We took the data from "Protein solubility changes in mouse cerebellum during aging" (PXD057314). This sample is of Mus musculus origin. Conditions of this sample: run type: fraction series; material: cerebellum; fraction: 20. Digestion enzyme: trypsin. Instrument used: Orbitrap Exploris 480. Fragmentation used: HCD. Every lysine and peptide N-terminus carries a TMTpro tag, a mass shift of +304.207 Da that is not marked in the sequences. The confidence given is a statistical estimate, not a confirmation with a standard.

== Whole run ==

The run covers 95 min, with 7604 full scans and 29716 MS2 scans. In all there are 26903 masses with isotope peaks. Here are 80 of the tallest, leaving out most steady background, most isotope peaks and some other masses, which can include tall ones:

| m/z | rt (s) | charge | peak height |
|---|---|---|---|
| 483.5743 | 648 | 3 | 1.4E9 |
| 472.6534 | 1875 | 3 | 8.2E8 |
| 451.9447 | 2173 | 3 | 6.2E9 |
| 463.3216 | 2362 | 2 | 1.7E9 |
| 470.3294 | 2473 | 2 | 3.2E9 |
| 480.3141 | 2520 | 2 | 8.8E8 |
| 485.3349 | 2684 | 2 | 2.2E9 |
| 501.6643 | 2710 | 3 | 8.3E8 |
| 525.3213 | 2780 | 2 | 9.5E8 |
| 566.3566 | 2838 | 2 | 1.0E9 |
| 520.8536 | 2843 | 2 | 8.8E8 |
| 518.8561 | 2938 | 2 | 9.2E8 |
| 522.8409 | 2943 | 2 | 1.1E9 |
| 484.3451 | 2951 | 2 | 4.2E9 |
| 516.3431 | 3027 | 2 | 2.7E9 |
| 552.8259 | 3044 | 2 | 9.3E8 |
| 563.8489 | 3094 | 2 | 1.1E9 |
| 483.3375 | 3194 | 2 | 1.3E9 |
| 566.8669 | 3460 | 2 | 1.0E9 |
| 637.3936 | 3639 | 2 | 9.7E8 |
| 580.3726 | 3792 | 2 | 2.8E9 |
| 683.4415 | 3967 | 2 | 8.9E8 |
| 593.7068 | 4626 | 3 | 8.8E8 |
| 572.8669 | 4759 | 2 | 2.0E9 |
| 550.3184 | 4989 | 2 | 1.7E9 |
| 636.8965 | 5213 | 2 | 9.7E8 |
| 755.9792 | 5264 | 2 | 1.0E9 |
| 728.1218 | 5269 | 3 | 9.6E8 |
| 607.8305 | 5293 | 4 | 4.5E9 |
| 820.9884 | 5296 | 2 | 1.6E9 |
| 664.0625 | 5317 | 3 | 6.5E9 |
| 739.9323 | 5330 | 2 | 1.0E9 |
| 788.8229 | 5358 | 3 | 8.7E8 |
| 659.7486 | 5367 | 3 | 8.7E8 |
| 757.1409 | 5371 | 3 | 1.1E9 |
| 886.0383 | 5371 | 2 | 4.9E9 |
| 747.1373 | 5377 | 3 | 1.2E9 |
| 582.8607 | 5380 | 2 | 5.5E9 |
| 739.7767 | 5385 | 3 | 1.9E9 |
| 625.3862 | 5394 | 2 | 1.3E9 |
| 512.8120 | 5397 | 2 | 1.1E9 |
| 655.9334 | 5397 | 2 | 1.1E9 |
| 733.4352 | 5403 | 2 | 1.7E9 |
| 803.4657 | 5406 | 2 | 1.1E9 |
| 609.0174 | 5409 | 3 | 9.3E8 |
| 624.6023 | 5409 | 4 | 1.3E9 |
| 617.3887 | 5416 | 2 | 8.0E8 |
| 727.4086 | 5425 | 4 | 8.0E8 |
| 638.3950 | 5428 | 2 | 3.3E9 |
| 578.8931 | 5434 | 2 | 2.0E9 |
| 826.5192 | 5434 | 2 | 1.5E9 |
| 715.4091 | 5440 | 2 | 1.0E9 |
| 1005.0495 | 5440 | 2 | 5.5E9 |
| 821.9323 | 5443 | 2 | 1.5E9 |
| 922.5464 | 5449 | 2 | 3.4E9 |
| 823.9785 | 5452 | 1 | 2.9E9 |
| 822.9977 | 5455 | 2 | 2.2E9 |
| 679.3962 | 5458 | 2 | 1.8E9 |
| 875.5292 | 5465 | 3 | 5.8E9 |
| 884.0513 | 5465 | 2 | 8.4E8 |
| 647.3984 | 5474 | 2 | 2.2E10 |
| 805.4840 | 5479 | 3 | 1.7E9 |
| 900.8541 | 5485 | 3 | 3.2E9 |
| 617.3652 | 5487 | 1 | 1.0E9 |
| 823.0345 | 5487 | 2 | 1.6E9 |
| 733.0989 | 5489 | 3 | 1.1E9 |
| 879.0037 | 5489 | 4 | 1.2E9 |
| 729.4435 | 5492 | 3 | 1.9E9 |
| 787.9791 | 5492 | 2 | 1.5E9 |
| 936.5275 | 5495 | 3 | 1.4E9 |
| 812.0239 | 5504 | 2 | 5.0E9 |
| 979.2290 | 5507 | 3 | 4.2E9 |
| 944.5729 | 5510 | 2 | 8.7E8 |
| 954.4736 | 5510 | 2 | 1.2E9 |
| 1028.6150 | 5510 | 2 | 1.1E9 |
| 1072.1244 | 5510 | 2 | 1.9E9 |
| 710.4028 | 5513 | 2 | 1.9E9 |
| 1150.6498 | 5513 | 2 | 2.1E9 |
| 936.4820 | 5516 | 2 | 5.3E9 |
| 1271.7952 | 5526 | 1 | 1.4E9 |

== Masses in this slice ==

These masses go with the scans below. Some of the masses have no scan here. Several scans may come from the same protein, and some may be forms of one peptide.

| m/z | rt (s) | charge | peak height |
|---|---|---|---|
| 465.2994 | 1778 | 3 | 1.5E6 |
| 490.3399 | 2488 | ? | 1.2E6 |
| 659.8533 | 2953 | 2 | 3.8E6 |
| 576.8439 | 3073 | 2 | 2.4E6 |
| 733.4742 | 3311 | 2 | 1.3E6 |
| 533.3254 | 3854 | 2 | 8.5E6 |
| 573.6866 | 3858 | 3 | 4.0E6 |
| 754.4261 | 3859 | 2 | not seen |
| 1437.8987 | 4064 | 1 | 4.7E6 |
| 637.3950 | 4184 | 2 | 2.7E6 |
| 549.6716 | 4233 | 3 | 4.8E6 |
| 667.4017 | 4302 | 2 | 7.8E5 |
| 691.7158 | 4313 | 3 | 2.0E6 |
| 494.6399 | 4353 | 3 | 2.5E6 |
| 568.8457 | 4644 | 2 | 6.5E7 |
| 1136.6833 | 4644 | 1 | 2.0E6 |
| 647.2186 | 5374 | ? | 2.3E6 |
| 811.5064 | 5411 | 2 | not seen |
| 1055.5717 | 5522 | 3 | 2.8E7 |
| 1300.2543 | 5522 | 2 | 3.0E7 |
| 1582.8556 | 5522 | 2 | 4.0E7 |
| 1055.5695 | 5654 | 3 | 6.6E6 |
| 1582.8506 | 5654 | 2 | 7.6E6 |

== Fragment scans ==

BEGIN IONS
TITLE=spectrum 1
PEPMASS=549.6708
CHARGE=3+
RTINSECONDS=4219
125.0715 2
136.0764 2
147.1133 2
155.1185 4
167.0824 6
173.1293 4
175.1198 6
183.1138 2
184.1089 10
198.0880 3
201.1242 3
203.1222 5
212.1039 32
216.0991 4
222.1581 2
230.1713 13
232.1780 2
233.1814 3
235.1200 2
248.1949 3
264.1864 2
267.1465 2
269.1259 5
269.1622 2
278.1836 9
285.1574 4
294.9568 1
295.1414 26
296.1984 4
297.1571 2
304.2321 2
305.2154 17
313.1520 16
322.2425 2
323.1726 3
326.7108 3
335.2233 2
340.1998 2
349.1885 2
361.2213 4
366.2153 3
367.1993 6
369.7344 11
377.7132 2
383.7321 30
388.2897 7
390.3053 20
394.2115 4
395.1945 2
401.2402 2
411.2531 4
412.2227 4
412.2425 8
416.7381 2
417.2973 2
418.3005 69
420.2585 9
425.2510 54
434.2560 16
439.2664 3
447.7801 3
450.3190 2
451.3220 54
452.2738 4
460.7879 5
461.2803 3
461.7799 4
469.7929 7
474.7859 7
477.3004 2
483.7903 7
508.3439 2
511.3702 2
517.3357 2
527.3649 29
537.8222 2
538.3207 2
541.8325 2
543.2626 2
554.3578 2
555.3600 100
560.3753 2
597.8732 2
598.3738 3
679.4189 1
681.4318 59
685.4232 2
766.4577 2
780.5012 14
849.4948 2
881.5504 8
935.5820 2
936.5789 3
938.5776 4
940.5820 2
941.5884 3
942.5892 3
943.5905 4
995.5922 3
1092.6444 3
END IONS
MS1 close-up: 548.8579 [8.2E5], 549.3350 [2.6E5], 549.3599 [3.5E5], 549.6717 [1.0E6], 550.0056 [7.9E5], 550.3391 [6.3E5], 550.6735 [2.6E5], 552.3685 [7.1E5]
Fragment matches:
451.32,y1
681.43,y3
780.50,y4
881.55,y5
995.59,y6
1092.64,y7
418.30,b1
555.36,b2
278.18,b2++
326.71,b3++
766.46,b4
383.73,b4++
434.26,b5++
483.79,b6++
537.82,y7-H2O++
849.49,b5-H2O
425.25,b5-H2O++
474.79,b6-H2O++
390.31,a1
527.36,a2
173.13,internal-TV-CO
183.11,internal-TV-H2O
184.11,internal-PN-CO
198.09,internal-NT-H2O
201.12,internal-TV
212.10,internal-PN
216.10,internal-NT
235.12,internal-HP
295.14,internal-PNT-H2O
313.15,internal-PNT
412.22,internal-PNTV
543.26,internal-PNTVM
305.22,intact tag
538.32,y7-H2O++ 13C
Candidate: IHPNTVMVK
How sure: very high, 99%
Protein: Solute carrier family 35 member G2 (Slc35g2, D3YVE8)

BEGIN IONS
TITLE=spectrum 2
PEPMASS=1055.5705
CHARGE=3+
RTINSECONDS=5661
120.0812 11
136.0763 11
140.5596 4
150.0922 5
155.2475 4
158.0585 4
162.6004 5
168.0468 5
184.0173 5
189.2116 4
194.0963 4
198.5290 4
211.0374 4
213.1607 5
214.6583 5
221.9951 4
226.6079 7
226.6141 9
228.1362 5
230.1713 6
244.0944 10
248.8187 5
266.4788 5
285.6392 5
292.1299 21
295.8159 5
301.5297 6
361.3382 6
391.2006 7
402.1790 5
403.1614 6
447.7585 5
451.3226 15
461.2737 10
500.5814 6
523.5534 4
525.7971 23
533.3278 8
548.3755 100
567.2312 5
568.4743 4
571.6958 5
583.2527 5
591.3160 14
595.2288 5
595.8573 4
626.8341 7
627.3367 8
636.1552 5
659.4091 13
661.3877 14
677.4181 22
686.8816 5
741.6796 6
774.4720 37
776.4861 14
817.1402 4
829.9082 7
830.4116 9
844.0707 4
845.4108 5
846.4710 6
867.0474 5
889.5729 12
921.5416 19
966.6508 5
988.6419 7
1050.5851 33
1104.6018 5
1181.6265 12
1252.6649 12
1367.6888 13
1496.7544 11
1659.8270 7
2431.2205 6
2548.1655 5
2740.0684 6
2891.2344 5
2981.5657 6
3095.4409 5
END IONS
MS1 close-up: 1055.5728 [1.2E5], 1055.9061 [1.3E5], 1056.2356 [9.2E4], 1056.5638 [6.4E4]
Fragment matches:
451.32,y1
548.38,y2
677.42,y3
776.49,y4
889.57,y5
988.64,y6
533.33,b2
661.39,b3
774.47,b4
921.54,b5
1050.59,b6
1181.63,b7
1252.66,b8
1367.69,b9
659.41,y3-H2O
213.16,internal-VL
228.14,internal-QV
244.09,internal-DQ
292.13,internal-QY
391.20,internal-YQV
583.25,internal-QYQY
120.08,immonium F
136.08,immonium Y
Candidate: LDQLFEMADQYQYQVVLVEPK
How sure: very high, 99%
Protein: 2',3'-cyclic-nucleotide 3'-phosphodiesterase (Cnp, P16330)

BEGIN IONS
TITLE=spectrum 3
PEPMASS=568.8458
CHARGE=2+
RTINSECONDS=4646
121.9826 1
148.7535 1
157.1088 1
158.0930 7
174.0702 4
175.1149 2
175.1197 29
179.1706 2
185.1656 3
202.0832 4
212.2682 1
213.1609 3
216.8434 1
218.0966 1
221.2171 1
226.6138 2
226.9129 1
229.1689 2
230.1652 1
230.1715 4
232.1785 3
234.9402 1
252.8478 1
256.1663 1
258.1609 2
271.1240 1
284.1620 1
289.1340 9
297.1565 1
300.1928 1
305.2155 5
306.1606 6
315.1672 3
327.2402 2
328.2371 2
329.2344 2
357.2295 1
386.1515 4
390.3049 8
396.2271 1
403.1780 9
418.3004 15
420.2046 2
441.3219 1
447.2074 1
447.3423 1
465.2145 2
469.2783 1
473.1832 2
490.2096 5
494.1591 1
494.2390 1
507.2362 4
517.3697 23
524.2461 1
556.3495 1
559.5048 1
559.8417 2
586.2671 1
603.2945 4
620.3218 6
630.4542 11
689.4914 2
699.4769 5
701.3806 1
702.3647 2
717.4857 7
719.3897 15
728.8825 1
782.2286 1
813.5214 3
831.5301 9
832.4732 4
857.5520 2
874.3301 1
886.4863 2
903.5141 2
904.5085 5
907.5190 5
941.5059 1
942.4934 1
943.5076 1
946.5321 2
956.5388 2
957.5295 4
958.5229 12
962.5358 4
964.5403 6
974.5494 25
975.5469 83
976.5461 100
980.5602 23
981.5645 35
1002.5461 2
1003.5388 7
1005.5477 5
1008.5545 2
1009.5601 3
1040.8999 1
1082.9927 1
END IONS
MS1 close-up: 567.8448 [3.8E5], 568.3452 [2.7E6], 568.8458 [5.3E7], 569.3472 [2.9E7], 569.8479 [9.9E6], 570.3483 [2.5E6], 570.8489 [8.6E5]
Fragment matches:
175.12,y1
306.16,y2
420.20,y3
507.24,y4
620.32,y5
719.39,y6
418.30,b1
517.37,b2
630.45,b3
717.49,b4
831.53,b5
157.11,y1-H2O
158.09,y1-NH3
289.13,y2-NH3
403.18,y3-NH3
490.21,y4-NH3
603.29,y5-NH3
701.38,y6-H2O
702.36,y6-NH3
699.48,b4-H2O
813.52,b5-H2O
390.30,a1
689.49,a4
559.84,prec-H2O++
297.16,internal-LSN-H2O
300.19,internal-VLS
315.17,internal-LSN
305.22,intact tag
Candidate: IVLSNMR
How sure: very high, 99%
Protein: IQ motif and Sec7 domain 1 (Iqsec1, A0A1D5RM83)

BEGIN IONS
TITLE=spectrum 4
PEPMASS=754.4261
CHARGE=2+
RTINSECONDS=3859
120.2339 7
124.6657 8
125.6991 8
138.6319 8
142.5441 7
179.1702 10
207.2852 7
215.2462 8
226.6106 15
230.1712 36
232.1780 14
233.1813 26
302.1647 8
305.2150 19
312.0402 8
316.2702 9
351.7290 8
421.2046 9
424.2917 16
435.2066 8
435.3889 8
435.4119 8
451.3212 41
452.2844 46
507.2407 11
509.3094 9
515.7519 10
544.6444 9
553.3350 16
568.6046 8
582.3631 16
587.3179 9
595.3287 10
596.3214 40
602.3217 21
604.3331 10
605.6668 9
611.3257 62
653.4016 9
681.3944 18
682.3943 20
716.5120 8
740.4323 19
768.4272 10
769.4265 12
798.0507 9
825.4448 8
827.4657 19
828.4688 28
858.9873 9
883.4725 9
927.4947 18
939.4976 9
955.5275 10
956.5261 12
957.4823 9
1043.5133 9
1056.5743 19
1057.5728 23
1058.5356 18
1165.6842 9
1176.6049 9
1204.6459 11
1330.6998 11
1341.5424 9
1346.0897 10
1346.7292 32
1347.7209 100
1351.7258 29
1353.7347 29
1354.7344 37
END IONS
Fragment matches:
451.32,y1
582.36,y2
740.43,y4
827.47,y5
955.53,y6
1056.57,y7
452.28,b1
553.34,b2
681.39,b3
768.43,b4
825.44,b5
424.29,a1
653.40,a3
305.22,intact tag
1057.57,y7 13C
Candidate: FTQSGTMK
How sure: very high, 99%
Protein: Transcriptional repressor CTCF (Ctcf, Q61164) (or a close relative)

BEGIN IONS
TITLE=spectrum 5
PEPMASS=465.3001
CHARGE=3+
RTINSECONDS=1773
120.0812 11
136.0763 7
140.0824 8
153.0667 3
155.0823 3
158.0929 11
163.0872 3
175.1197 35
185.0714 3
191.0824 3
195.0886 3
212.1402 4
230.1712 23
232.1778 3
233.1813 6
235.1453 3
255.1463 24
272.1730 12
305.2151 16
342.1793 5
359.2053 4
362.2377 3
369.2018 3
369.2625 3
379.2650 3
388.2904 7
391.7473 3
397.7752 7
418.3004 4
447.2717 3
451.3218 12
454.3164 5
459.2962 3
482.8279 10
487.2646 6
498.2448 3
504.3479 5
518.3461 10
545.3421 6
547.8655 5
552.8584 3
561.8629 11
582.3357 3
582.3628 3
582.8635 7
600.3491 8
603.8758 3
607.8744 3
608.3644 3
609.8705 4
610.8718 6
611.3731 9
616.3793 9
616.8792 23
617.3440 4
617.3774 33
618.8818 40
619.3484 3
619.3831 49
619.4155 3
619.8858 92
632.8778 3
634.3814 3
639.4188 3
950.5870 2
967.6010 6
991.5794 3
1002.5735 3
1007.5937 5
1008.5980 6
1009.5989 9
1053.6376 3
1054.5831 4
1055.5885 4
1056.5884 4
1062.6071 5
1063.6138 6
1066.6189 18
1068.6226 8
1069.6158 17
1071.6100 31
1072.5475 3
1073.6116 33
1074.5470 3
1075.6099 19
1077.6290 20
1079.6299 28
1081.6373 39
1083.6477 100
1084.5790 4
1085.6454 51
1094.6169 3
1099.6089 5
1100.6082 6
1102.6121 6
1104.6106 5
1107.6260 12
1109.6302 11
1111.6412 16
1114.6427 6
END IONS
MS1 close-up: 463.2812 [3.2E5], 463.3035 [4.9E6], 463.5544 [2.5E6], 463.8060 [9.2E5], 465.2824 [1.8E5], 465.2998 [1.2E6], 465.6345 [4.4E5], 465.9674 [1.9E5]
Fragment matches:
175.12,y1
272.17,y2
359.21,y3
487.26,y5
600.35,y6
362.24,b1
397.78,b2++
454.32,b3++
482.83,b4++
518.35,b5++
561.86,b6++
158.09,y1-NH3
255.15,y2-NH3
342.18,y3-NH3
582.34,y6-H2O
552.86,b6-H2O++
459.30,prec-H2O+++
305.22,intact tag
Candidate: GKLGASPR
How sure: high, 90%
Protein: Sodium- and chloride-dependent GABA transporter 3 (Slc6a11, P31650)

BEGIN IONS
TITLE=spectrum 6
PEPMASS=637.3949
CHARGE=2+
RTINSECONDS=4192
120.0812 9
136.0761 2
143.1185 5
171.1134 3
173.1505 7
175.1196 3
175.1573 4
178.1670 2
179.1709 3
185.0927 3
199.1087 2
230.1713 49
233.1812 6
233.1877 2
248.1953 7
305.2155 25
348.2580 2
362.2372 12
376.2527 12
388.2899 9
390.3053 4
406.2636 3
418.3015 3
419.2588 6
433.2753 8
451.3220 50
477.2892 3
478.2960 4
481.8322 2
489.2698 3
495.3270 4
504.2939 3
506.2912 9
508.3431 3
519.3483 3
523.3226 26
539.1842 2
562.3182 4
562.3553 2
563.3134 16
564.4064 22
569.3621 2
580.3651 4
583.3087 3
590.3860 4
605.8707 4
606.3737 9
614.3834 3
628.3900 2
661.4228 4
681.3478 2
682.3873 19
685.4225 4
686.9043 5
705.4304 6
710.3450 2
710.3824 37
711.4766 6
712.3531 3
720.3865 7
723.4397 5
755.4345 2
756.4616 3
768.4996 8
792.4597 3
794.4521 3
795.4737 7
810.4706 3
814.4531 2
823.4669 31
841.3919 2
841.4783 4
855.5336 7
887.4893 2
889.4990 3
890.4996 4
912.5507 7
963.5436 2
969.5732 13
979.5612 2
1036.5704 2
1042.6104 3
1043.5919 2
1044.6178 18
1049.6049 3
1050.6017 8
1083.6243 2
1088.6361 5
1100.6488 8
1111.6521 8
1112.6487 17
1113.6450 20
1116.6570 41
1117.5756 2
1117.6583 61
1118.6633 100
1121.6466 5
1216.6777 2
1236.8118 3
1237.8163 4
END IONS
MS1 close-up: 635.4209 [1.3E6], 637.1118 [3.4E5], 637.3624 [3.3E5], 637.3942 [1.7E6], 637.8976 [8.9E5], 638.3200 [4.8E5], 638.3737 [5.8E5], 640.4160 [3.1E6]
Fragment matches:
451.32,y1
564.41,y2
711.48,y3
768.50,y4
855.53,y5
912.55,y6
362.24,b1
419.26,b2
506.29,b3
563.31,b4
710.38,b5
823.47,b6
478.30,a3
682.39,a5
795.47,a6
628.39,prec-H2O++
120.08,immonium F
305.22,intact tag
Candidate: GGSGFLK
How sure: very high, 99%
Protein: HEAT repeat-containing protein 5B (Heatr5b, Q8C547)

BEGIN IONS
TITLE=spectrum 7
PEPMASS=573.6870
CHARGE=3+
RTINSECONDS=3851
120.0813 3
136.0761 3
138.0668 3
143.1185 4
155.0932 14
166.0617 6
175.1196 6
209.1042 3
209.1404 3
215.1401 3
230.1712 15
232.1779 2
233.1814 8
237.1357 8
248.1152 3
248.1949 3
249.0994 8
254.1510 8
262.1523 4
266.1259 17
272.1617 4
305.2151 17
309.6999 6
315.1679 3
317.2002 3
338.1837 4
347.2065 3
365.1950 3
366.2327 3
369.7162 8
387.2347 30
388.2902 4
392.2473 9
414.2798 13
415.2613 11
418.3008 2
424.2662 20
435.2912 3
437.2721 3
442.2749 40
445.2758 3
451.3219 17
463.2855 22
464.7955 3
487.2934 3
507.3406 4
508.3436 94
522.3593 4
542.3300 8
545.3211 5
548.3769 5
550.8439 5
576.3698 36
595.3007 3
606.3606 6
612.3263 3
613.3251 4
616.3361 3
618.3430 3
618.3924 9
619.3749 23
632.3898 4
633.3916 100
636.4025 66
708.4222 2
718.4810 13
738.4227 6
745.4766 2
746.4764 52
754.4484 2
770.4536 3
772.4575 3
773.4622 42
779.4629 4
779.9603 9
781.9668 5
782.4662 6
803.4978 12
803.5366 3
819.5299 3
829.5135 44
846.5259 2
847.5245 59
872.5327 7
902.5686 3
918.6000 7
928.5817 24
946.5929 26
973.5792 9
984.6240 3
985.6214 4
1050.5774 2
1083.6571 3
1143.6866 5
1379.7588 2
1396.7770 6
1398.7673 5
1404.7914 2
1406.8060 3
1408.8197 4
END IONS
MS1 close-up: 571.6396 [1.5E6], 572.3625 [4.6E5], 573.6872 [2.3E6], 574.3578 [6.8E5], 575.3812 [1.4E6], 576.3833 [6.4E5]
Fragment matches:
451.32,y1
508.34,y2
636.40,y3
773.46,y4
387.23,y4++
872.53,y5
973.58,y6
487.29,y6++
1143.69,y8
392.25,b1
463.29,b2
576.37,b3
633.39,b4
746.48,b5
847.52,b6
946.59,b7
1083.66,b8
542.33,b8++
606.36,b9++
618.39,y3-H2O
619.37,y3-NH3
445.28,b2-H2O
829.51,b6-H2O
928.58,b7-H2O
435.29,a2
548.38,a3
718.48,a5
819.53,a6
918.60,a7
209.14,internal-VH-CO
215.14,internal-IT
237.14,internal-VH
254.15,internal-GIT-H2O
266.13,internal-HQ
272.16,internal-GIT
338.18,internal-TVH
365.20,internal-VHQ
305.22,intact tag
Candidate: SALGITVHQGK
How sure: very high, 99%
Protein: Kelch-like ECH-associated protein 1 (Keap1, Q9Z2X8)

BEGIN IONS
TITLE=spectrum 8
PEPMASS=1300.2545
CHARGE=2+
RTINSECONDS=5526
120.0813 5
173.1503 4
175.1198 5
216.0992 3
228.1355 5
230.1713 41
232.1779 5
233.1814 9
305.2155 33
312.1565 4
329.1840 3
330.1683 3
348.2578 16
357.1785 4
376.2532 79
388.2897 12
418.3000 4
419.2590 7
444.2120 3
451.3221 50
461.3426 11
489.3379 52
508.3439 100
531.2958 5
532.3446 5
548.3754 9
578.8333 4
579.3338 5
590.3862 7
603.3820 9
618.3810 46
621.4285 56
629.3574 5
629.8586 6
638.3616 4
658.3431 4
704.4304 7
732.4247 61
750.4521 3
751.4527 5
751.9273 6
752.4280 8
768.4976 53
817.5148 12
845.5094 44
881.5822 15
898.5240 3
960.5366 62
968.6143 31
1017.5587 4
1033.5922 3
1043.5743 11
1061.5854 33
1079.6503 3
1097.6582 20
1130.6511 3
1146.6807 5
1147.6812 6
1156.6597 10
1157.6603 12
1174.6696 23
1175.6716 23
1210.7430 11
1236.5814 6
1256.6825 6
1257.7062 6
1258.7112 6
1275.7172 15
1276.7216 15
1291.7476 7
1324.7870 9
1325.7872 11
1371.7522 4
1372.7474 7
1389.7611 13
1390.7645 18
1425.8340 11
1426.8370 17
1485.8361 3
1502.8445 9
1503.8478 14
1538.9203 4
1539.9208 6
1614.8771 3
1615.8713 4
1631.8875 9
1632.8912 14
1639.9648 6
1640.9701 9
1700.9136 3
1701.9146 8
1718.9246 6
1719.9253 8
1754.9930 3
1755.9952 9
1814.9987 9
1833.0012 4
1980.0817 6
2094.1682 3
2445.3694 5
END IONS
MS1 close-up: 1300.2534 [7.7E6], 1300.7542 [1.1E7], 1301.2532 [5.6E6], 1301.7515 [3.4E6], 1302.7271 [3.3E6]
Fragment matches:
451.32,y1
508.34,y2
621.43,y3
768.50,y4
881.58,y5
968.61,y6
1097.66,y7
1210.74,y8
1324.79,y9
1425.83,y10
1538.92,y11
1639.96,y12
1754.99,y13
376.25,b1
489.34,b2
618.38,b3
732.42,b4
845.51,b5
960.54,b6
1061.59,b7
1174.67,b8
1275.72,b9
1389.76,b10
1502.84,b11
1631.89,b12
1718.92,b13
1079.65,y7-H2O
1043.57,b7-H2O
1156.66,b8-H2O
1257.71,b9-H2O
1371.75,b10-H2O
1700.91,b13-H2O
348.26,a1
461.34,a2
590.39,a3
704.43,a4
817.51,a5
1033.59,a7
1146.68,a8
1291.75,prec-NH3++
216.10,internal-TN
228.14,internal-NI
312.16,internal-IDT-H2O
329.18,internal-LTN
330.17,internal-IDT
357.18,internal-IEN
444.21,internal-NIDT
120.08,immonium F
305.22,intact tag
1147.68,a8 13C
1157.66,b8-H2O 13C
1175.67,b8 13C
1258.71,b9-H2O 13C
1276.72,b9 13C
1325.79,y9 13C
1390.76,b10 13C
1426.84,y10 13C
1503.85,b11 13C
1539.92,y11 13C
1632.89,b12 13C
1640.97,y12 13C
1719.93,b13 13C
Candidate: AIENIDTLTNLESLFLGK
How sure: very high, 99%
Protein: Protein phosphatase 1 regulatory subunit 7 (Ppp1r7, Q3UM45)

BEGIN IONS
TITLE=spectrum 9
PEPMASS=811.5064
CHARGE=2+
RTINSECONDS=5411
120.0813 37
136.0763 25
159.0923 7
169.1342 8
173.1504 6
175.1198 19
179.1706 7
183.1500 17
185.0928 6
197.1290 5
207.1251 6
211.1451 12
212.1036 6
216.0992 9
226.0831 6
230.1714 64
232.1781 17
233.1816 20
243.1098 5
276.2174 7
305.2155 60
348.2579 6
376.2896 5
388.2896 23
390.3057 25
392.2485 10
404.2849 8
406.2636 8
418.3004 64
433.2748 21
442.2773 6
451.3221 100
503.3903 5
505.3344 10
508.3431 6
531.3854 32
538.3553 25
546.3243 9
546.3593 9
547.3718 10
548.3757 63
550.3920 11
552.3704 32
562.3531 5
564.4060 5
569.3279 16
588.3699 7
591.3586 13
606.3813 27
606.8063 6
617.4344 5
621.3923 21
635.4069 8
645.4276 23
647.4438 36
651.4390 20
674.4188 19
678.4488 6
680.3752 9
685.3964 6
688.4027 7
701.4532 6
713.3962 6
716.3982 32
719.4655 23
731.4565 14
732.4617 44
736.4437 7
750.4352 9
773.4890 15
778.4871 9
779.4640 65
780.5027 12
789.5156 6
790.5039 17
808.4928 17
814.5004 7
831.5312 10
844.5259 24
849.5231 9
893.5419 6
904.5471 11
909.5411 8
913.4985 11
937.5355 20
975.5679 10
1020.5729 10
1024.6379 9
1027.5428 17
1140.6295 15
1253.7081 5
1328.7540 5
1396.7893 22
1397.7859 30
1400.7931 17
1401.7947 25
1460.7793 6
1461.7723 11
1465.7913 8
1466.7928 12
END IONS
Fragment matches:
451.32,y1
550.39,y2
647.44,y3
778.49,y4
849.52,y5
433.27,b1
546.36,b2
674.42,b3
773.49,b4
844.53,b5
975.57,b6
305.22,intact tag
Candidate: QLQVAMPVK
How sure: very high, 99%
Protein: Interleukin-1 receptor accessory protein (Il1rap, Q61730)

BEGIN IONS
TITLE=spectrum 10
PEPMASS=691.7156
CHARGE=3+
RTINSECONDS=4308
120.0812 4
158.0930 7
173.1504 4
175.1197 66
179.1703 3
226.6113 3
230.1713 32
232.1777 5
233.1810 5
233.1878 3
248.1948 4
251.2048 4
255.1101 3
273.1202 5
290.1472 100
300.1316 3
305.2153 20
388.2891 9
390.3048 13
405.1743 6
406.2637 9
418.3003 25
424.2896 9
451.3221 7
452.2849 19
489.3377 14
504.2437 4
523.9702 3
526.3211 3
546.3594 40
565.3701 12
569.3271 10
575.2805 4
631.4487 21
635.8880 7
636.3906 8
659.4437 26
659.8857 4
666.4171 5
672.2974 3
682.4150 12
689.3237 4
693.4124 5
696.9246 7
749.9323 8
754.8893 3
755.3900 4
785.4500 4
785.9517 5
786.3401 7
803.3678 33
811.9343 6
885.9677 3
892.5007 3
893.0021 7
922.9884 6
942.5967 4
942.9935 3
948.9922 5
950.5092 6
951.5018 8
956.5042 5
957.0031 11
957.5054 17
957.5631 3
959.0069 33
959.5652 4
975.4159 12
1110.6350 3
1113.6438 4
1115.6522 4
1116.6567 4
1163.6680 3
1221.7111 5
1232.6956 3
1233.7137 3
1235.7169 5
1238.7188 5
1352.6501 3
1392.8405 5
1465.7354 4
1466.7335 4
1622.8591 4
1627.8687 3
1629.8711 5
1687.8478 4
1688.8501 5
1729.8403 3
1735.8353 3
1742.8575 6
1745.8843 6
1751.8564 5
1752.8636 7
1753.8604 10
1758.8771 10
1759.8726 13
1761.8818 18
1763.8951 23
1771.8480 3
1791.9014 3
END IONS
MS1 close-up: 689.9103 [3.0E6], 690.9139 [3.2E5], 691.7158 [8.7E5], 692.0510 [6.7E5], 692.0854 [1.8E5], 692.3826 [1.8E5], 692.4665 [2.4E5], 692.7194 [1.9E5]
Fragment matches:
175.12,y1
290.15,y2
405.17,y3
504.24,y4
575.28,y5
689.32,y6
803.37,y7
975.42,y9
754.89,y11++
452.28,b1
565.37,b2
666.42,b3
635.89,b6++
749.93,b8++
785.45,b9++
892.50,b11++
158.09,y1-NH3
273.12,y2-NH3
672.30,y6-NH3
786.34,y7-NH3
424.29,a1
300.13,internal-NNA
120.08,immonium F
305.22,intact tag
636.39,b6++ 13C
755.39,y11++ 13C
785.95,b9++ 13C
Candidate: FLTKGDNNAVDDR
How sure: very high, 99%
Protein: Signal peptidase complex catalytic subunit SEC11A (Sec11a, Q9R0P6)

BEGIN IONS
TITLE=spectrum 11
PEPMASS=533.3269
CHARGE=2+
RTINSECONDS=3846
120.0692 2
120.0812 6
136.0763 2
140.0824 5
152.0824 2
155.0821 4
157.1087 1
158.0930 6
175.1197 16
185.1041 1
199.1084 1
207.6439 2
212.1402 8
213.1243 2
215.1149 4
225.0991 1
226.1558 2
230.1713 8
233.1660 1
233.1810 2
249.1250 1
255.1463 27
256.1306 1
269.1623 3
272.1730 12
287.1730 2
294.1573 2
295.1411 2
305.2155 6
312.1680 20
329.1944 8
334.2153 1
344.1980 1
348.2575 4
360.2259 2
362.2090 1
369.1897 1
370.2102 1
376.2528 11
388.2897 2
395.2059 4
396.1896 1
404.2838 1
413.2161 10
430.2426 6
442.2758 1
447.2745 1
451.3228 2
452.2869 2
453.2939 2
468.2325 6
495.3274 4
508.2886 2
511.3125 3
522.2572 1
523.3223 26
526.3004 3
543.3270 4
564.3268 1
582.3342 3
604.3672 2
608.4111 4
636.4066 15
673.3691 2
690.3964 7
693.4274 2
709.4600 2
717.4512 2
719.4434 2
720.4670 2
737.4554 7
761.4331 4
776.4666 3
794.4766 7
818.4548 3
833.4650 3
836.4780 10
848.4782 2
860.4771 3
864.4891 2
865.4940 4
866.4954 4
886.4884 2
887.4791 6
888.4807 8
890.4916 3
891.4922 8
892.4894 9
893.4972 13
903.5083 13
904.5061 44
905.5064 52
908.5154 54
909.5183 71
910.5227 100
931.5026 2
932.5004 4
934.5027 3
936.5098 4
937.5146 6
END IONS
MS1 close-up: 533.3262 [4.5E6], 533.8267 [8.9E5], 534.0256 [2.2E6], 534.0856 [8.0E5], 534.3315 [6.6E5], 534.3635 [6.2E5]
Fragment matches:
175.12,y1
272.17,y2
329.19,y3
430.24,y4
543.33,y5
690.40,y6
376.25,b1
523.32,b2
636.41,b3
737.46,b4
794.48,b5
157.11,y1-H2O
158.09,y1-NH3
255.15,y2-NH3
312.17,y3-NH3
413.22,y4-NH3
526.30,y5-NH3
673.37,y6-NH3
719.44,b4-H2O
776.47,b5-H2O
348.26,a1
495.33,a2
608.41,a3
709.46,a4
256.13,internal-TGP
344.20,internal-FLT-H2O
362.21,internal-FLT
120.08,immonium F
305.22,intact tag
Candidate: AFLTGPR
How sure: very high, 99%
Protein: Progestin and adipoQ receptor family member 4 (Paqr4, Q9JJE4)

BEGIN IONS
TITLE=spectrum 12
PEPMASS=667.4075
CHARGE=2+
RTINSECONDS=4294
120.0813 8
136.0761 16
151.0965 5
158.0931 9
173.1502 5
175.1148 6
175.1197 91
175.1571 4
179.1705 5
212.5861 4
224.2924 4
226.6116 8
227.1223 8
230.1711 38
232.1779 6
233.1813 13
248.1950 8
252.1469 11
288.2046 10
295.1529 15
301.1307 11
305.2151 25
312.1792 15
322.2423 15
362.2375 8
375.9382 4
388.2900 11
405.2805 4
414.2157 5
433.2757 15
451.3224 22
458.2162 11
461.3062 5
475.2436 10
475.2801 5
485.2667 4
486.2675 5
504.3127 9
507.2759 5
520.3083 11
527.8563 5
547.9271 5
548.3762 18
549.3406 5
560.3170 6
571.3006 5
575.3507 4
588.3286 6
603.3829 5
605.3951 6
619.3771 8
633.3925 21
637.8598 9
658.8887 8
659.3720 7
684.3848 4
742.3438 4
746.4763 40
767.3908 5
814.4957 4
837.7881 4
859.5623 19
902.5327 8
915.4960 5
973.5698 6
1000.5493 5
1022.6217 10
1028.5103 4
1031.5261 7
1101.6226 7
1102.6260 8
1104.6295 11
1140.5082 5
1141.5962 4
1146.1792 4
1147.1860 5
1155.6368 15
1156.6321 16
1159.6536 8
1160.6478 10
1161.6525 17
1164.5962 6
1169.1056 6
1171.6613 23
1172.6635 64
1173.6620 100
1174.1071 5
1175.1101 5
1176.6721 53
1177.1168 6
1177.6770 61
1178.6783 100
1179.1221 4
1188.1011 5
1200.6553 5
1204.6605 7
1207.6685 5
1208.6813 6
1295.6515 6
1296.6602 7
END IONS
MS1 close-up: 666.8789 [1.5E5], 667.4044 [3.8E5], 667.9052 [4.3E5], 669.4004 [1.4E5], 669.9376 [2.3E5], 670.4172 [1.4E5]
Fragment matches:
175.12,y1
312.18,y2
475.24,y3
588.33,y4
814.50,y6
362.24,b1
433.28,b2
520.31,b3
633.39,b4
746.48,b5
859.56,b6
1022.62,b7
158.09,y1-NH3
295.15,y2-NH3
458.22,y3-NH3
571.30,y4-NH3
684.38,y5-NH3
405.28,a2
605.40,a4
658.89,prec-NH3++
414.22,internal-LYH
136.08,immonium Y
305.22,intact tag
Candidate: GASLLLYHR
How sure: high, 90%
Protein: SLIT-ROBO Rho GTPase-activating protein 3 (Srgap3, Q812A2) (or a close relative)

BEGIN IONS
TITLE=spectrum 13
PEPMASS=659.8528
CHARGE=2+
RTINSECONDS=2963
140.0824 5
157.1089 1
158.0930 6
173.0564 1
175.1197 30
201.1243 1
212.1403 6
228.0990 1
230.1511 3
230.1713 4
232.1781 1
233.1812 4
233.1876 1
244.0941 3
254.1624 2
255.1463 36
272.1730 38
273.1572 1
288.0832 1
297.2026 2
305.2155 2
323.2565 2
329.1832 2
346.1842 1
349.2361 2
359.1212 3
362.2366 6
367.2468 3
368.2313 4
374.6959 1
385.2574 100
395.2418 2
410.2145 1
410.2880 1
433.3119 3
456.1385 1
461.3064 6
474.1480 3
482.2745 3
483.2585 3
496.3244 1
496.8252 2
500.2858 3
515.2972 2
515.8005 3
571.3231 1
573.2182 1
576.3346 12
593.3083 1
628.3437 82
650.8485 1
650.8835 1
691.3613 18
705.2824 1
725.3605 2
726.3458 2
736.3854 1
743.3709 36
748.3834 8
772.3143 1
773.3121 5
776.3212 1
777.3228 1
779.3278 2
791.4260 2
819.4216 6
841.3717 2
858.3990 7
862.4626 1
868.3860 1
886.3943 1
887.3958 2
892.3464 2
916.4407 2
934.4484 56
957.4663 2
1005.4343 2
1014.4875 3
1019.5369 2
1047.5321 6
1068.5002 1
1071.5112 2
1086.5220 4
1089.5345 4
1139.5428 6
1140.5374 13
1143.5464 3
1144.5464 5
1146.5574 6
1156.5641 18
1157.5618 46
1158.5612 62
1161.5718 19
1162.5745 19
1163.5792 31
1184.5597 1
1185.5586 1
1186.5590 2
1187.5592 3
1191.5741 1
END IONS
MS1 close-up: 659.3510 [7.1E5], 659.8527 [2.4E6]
Fragment matches:
175.12,y1
272.17,y2
385.26,y3
500.29,y4
571.32,y5
628.34,y6
743.37,y7
858.40,y8
957.47,y9
362.24,b1
461.31,b2
576.33,b3
691.36,b4
748.38,b5
819.42,b6
934.45,b7
1047.53,b8
157.11,y1-H2O
158.09,y1-NH3
254.16,y2-H2O
255.15,y2-NH3
367.25,y3-H2O
368.23,y3-NH3
482.27,y4-H2O
483.26,y4-NH3
725.36,y7-H2O
726.35,y7-NH3
841.37,y8-NH3
916.44,b7-H2O
433.31,a2
791.43,a6
1019.54,a8
650.85,prec-H2O++
173.06,internal-DG
244.09,internal-DGA
288.08,internal-DDG
359.12,internal-DDGA
305.22,intact tag
Candidate: GVDDGADIPR
How sure: very high, 99%
Protein: IQ motif and SEC7 domain-containing protein 3 (Iqsec3, Q3TES0)

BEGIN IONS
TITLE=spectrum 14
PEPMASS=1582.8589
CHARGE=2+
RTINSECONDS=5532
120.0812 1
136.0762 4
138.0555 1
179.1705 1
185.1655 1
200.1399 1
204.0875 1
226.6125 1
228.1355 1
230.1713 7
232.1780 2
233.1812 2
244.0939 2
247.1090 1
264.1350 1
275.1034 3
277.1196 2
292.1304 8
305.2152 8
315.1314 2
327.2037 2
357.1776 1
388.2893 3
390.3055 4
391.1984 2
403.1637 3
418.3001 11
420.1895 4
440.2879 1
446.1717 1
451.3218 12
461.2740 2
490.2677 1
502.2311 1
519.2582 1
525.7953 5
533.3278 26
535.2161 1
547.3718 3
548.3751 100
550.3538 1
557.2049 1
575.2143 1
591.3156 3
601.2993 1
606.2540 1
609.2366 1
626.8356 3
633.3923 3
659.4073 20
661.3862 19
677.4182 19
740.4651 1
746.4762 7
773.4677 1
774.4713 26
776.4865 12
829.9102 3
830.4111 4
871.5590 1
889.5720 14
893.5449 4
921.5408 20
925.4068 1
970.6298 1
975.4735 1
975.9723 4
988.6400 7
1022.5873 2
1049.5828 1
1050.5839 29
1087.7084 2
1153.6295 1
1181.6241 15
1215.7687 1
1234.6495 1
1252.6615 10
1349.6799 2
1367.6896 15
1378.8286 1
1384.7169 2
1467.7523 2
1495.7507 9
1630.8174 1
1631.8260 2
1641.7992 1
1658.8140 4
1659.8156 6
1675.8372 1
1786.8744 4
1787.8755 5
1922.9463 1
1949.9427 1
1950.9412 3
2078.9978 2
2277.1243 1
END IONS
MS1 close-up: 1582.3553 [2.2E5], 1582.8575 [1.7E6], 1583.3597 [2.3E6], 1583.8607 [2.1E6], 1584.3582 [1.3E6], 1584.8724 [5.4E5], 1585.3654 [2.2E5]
The same neutral mass as scan 2, in a different charge state, but 2 min earlier. Recurring here: scan 2's b8, b9, y1, y2, y3, y4, y5 and y6.
Fragment matches:
451.32,y1
548.38,y2
677.42,y3
776.49,y4
889.57,y5
988.64,y6
1087.71,y7
1215.77,y8
1378.83,y9
418.30,b1
533.33,b2
661.39,b3
774.47,b4
921.54,b5
1050.58,b6
1181.62,b7
1252.66,b8
1367.69,b9
1495.75,b10
1658.81,b11
1786.87,b12
1949.94,b13
659.41,y3-H2O
871.56,y5-H2O
970.63,y6-H2O
1234.65,b8-H2O
1349.68,b9-H2O
1641.80,b11-NH3
390.31,a1
633.39,a3
746.48,a4
893.54,a5
1022.59,a6
1153.63,a7
1467.75,a10
1630.82,a11
200.14,internal-QV-CO
228.14,internal-QV
244.09,internal-DQ
264.14,internal-QY-CO
277.12,internal-FE
292.13,internal-QY
315.13,internal-ADQ
327.20,internal-QVV
357.18,internal-DQL
391.20,internal-YQV
420.19,internal-QYQ
440.29,internal-QVVL
446.17,internal-MADQ
490.27,internal-YQVV
519.26,internal-QYQV
535.22,internal-DQYQ
120.08,immonium F
136.08,immonium Y
305.22,intact tag
1631.83,a11 13C
1659.82,b11 13C
1787.88,b12 13C
Candidate: LDQLFEMADQYQYQVVLVEPK
How sure: very high, 99%
Protein: 2',3'-cyclic-nucleotide 3'-phosphodiesterase (Cnp, P16330)

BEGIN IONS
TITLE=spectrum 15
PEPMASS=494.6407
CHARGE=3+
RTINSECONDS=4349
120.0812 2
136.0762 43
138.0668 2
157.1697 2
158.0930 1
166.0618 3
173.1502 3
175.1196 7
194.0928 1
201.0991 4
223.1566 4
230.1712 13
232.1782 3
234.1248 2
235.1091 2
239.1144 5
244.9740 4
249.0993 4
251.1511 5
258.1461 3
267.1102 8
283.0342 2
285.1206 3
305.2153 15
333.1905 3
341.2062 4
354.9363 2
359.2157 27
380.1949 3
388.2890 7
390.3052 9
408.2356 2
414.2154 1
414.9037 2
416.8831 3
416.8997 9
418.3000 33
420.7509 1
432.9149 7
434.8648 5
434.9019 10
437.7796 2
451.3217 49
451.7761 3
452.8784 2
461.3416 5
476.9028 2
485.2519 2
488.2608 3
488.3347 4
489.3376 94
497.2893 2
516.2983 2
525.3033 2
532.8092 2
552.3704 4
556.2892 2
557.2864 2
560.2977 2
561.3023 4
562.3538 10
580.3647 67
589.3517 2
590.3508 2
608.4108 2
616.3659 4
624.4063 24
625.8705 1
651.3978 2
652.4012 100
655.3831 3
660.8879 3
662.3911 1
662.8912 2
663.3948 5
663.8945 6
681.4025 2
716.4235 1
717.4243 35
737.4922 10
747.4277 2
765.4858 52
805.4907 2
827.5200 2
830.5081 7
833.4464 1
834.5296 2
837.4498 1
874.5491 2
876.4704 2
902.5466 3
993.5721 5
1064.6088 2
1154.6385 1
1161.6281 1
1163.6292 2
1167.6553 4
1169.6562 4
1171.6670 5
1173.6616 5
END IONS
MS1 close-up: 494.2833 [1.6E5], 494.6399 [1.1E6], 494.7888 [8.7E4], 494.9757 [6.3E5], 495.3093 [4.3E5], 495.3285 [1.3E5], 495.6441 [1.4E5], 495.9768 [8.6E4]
Fragment matches:
451.32,y1
580.36,y2
717.42,y3
359.22,y3++
830.51,y4
993.57,y5
497.29,y5++
1064.61,y6
532.81,y6++
418.30,b1
489.34,b2
652.40,b3
765.49,b4
902.55,b5
451.78,b5++
516.30,b6++
562.35,y2-H2O
390.31,a1
461.34,a2
624.41,a3
737.49,a4
874.55,a5
223.16,internal-LH-CO
235.11,internal-AY
239.11,internal-HE-CO
249.10,internal-HE-H2O
251.15,internal-LH
267.11,internal-HE
380.19,internal-LHE
414.22,internal-YLH
485.25,internal-AYLH
136.08,immonium Y
305.22,intact tag
Candidate: LAYLHEK
How sure: low, 50%
Alternative assignments: LAYIHEK, low, 50%
Mass alone cannot separate the I and L versions.
Protein: eIF-2-alpha kinase GCN2 (Eif2ak4, Q9QZ05) (or a close relative)

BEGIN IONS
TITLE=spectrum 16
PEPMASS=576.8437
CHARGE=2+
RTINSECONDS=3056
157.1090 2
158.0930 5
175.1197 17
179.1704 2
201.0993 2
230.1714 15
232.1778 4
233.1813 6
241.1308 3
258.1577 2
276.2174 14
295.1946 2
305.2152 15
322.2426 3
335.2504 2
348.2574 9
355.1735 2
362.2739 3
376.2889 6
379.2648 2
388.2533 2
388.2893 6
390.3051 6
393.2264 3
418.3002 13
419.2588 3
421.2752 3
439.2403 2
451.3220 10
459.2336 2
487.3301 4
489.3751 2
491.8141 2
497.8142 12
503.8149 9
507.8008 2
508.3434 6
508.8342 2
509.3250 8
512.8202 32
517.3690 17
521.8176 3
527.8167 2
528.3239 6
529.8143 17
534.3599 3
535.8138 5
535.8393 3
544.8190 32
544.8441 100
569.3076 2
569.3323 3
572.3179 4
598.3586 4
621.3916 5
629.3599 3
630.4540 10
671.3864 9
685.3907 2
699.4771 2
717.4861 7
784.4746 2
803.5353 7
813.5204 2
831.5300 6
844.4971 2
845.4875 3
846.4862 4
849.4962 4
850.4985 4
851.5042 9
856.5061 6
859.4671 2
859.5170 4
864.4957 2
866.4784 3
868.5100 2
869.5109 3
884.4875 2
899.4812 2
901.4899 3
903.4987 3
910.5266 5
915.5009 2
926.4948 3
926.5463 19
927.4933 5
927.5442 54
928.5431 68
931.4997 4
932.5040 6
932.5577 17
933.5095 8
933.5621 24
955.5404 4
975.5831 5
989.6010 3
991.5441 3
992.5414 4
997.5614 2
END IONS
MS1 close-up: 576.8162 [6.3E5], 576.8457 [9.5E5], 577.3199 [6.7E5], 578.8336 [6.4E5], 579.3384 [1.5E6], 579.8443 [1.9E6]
Compared with scan 3, the neutral mass is about 16.00 Da heavier. The peaks in common include scan 3's b1, b2, b3, b4, b5 and y1.
Fragment matches:
175.12,y1
418.30,b1
517.37,b2
630.45,b3
717.49,b4
831.53,b5
157.11,y1-H2O
158.09,y1-NH3
258.16,y2-CH4SO
459.23,y4-CH4SO
572.32,y5-CH4SO
671.39,y6-CH4SO
699.48,b4-H2O
813.52,b5-H2O
390.31,a1
489.38,a2
803.54,a5
544.84,prec-CH4SO++
305.22,intact tag
Candidate: IVLSNM(ox)R
How sure: high, 90%
Protein: IQ motif and Sec7 domain 1 (Iqsec1, A0A1D5RM83)

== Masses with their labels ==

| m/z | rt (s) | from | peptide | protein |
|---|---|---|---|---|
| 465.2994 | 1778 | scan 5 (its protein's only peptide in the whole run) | GKLGASPR | Slc6a11 (rests on one peptide) |
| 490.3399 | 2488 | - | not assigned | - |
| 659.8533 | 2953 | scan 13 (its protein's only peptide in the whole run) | GVDDGADIPR | Iqsec3 (rests on one peptide) |
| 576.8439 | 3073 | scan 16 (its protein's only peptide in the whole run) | IVLSNM(ox)R | Iqsec1 (rests on one peptide) |
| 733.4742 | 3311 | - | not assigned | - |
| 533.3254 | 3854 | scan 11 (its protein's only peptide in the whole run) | AFLTGPR | Paqr4 (rests on one peptide) |
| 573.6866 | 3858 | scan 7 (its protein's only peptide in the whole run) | SALGITVHQGK | Keap1 (rests on one peptide) |
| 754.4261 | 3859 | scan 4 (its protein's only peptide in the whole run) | FTQSGTMK | Ctcf (or a close relative) (rests on one peptide) |
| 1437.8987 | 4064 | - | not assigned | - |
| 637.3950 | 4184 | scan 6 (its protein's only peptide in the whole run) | GGSGFLK | Heatr5b (rests on one peptide) |
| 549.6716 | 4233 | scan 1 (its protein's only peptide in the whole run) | IHPNTVMVK | Slc35g2 (rests on one peptide) |
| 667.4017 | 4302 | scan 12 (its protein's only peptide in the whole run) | GASLLLYHR | Srgap3 (or a close relative) (rests on one peptide) |
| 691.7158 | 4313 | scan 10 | FLTKGDNNAVDDR | Sec11a |
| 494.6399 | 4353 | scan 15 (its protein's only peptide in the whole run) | LAYLHEK (I or L uncertain) | Eif2ak4 (or a close relative) (rests on one peptide) |
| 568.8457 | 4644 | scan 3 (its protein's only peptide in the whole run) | IVLSNMR | Iqsec1 (rests on one peptide) |
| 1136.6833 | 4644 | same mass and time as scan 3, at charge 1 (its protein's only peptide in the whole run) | IVLSNMR | Iqsec1 (rests on one peptide) |
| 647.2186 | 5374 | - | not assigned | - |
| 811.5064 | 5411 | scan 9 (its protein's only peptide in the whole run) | QLQVAMPVK | Il1rap (rests on one peptide) |
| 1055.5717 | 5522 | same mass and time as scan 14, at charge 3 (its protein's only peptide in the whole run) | LDQLFEMADQYQYQVVLVEPK | Cnp (rests on one peptide) |
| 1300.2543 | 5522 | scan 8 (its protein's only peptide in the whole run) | AIENIDTLTNLESLFLGK | Ppp1r7 (rests on one peptide) |
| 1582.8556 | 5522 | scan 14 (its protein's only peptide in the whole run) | LDQLFEMADQYQYQVVLVEPK | Cnp (rests on one peptide) |
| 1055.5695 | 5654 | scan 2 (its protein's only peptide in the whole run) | LDQLFEMADQYQYQVVLVEPK | Cnp (rests on one peptide) |
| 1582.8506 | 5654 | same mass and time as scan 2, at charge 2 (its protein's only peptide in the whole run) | LDQLFEMADQYQYQVVLVEPK | Cnp (rests on one peptide) |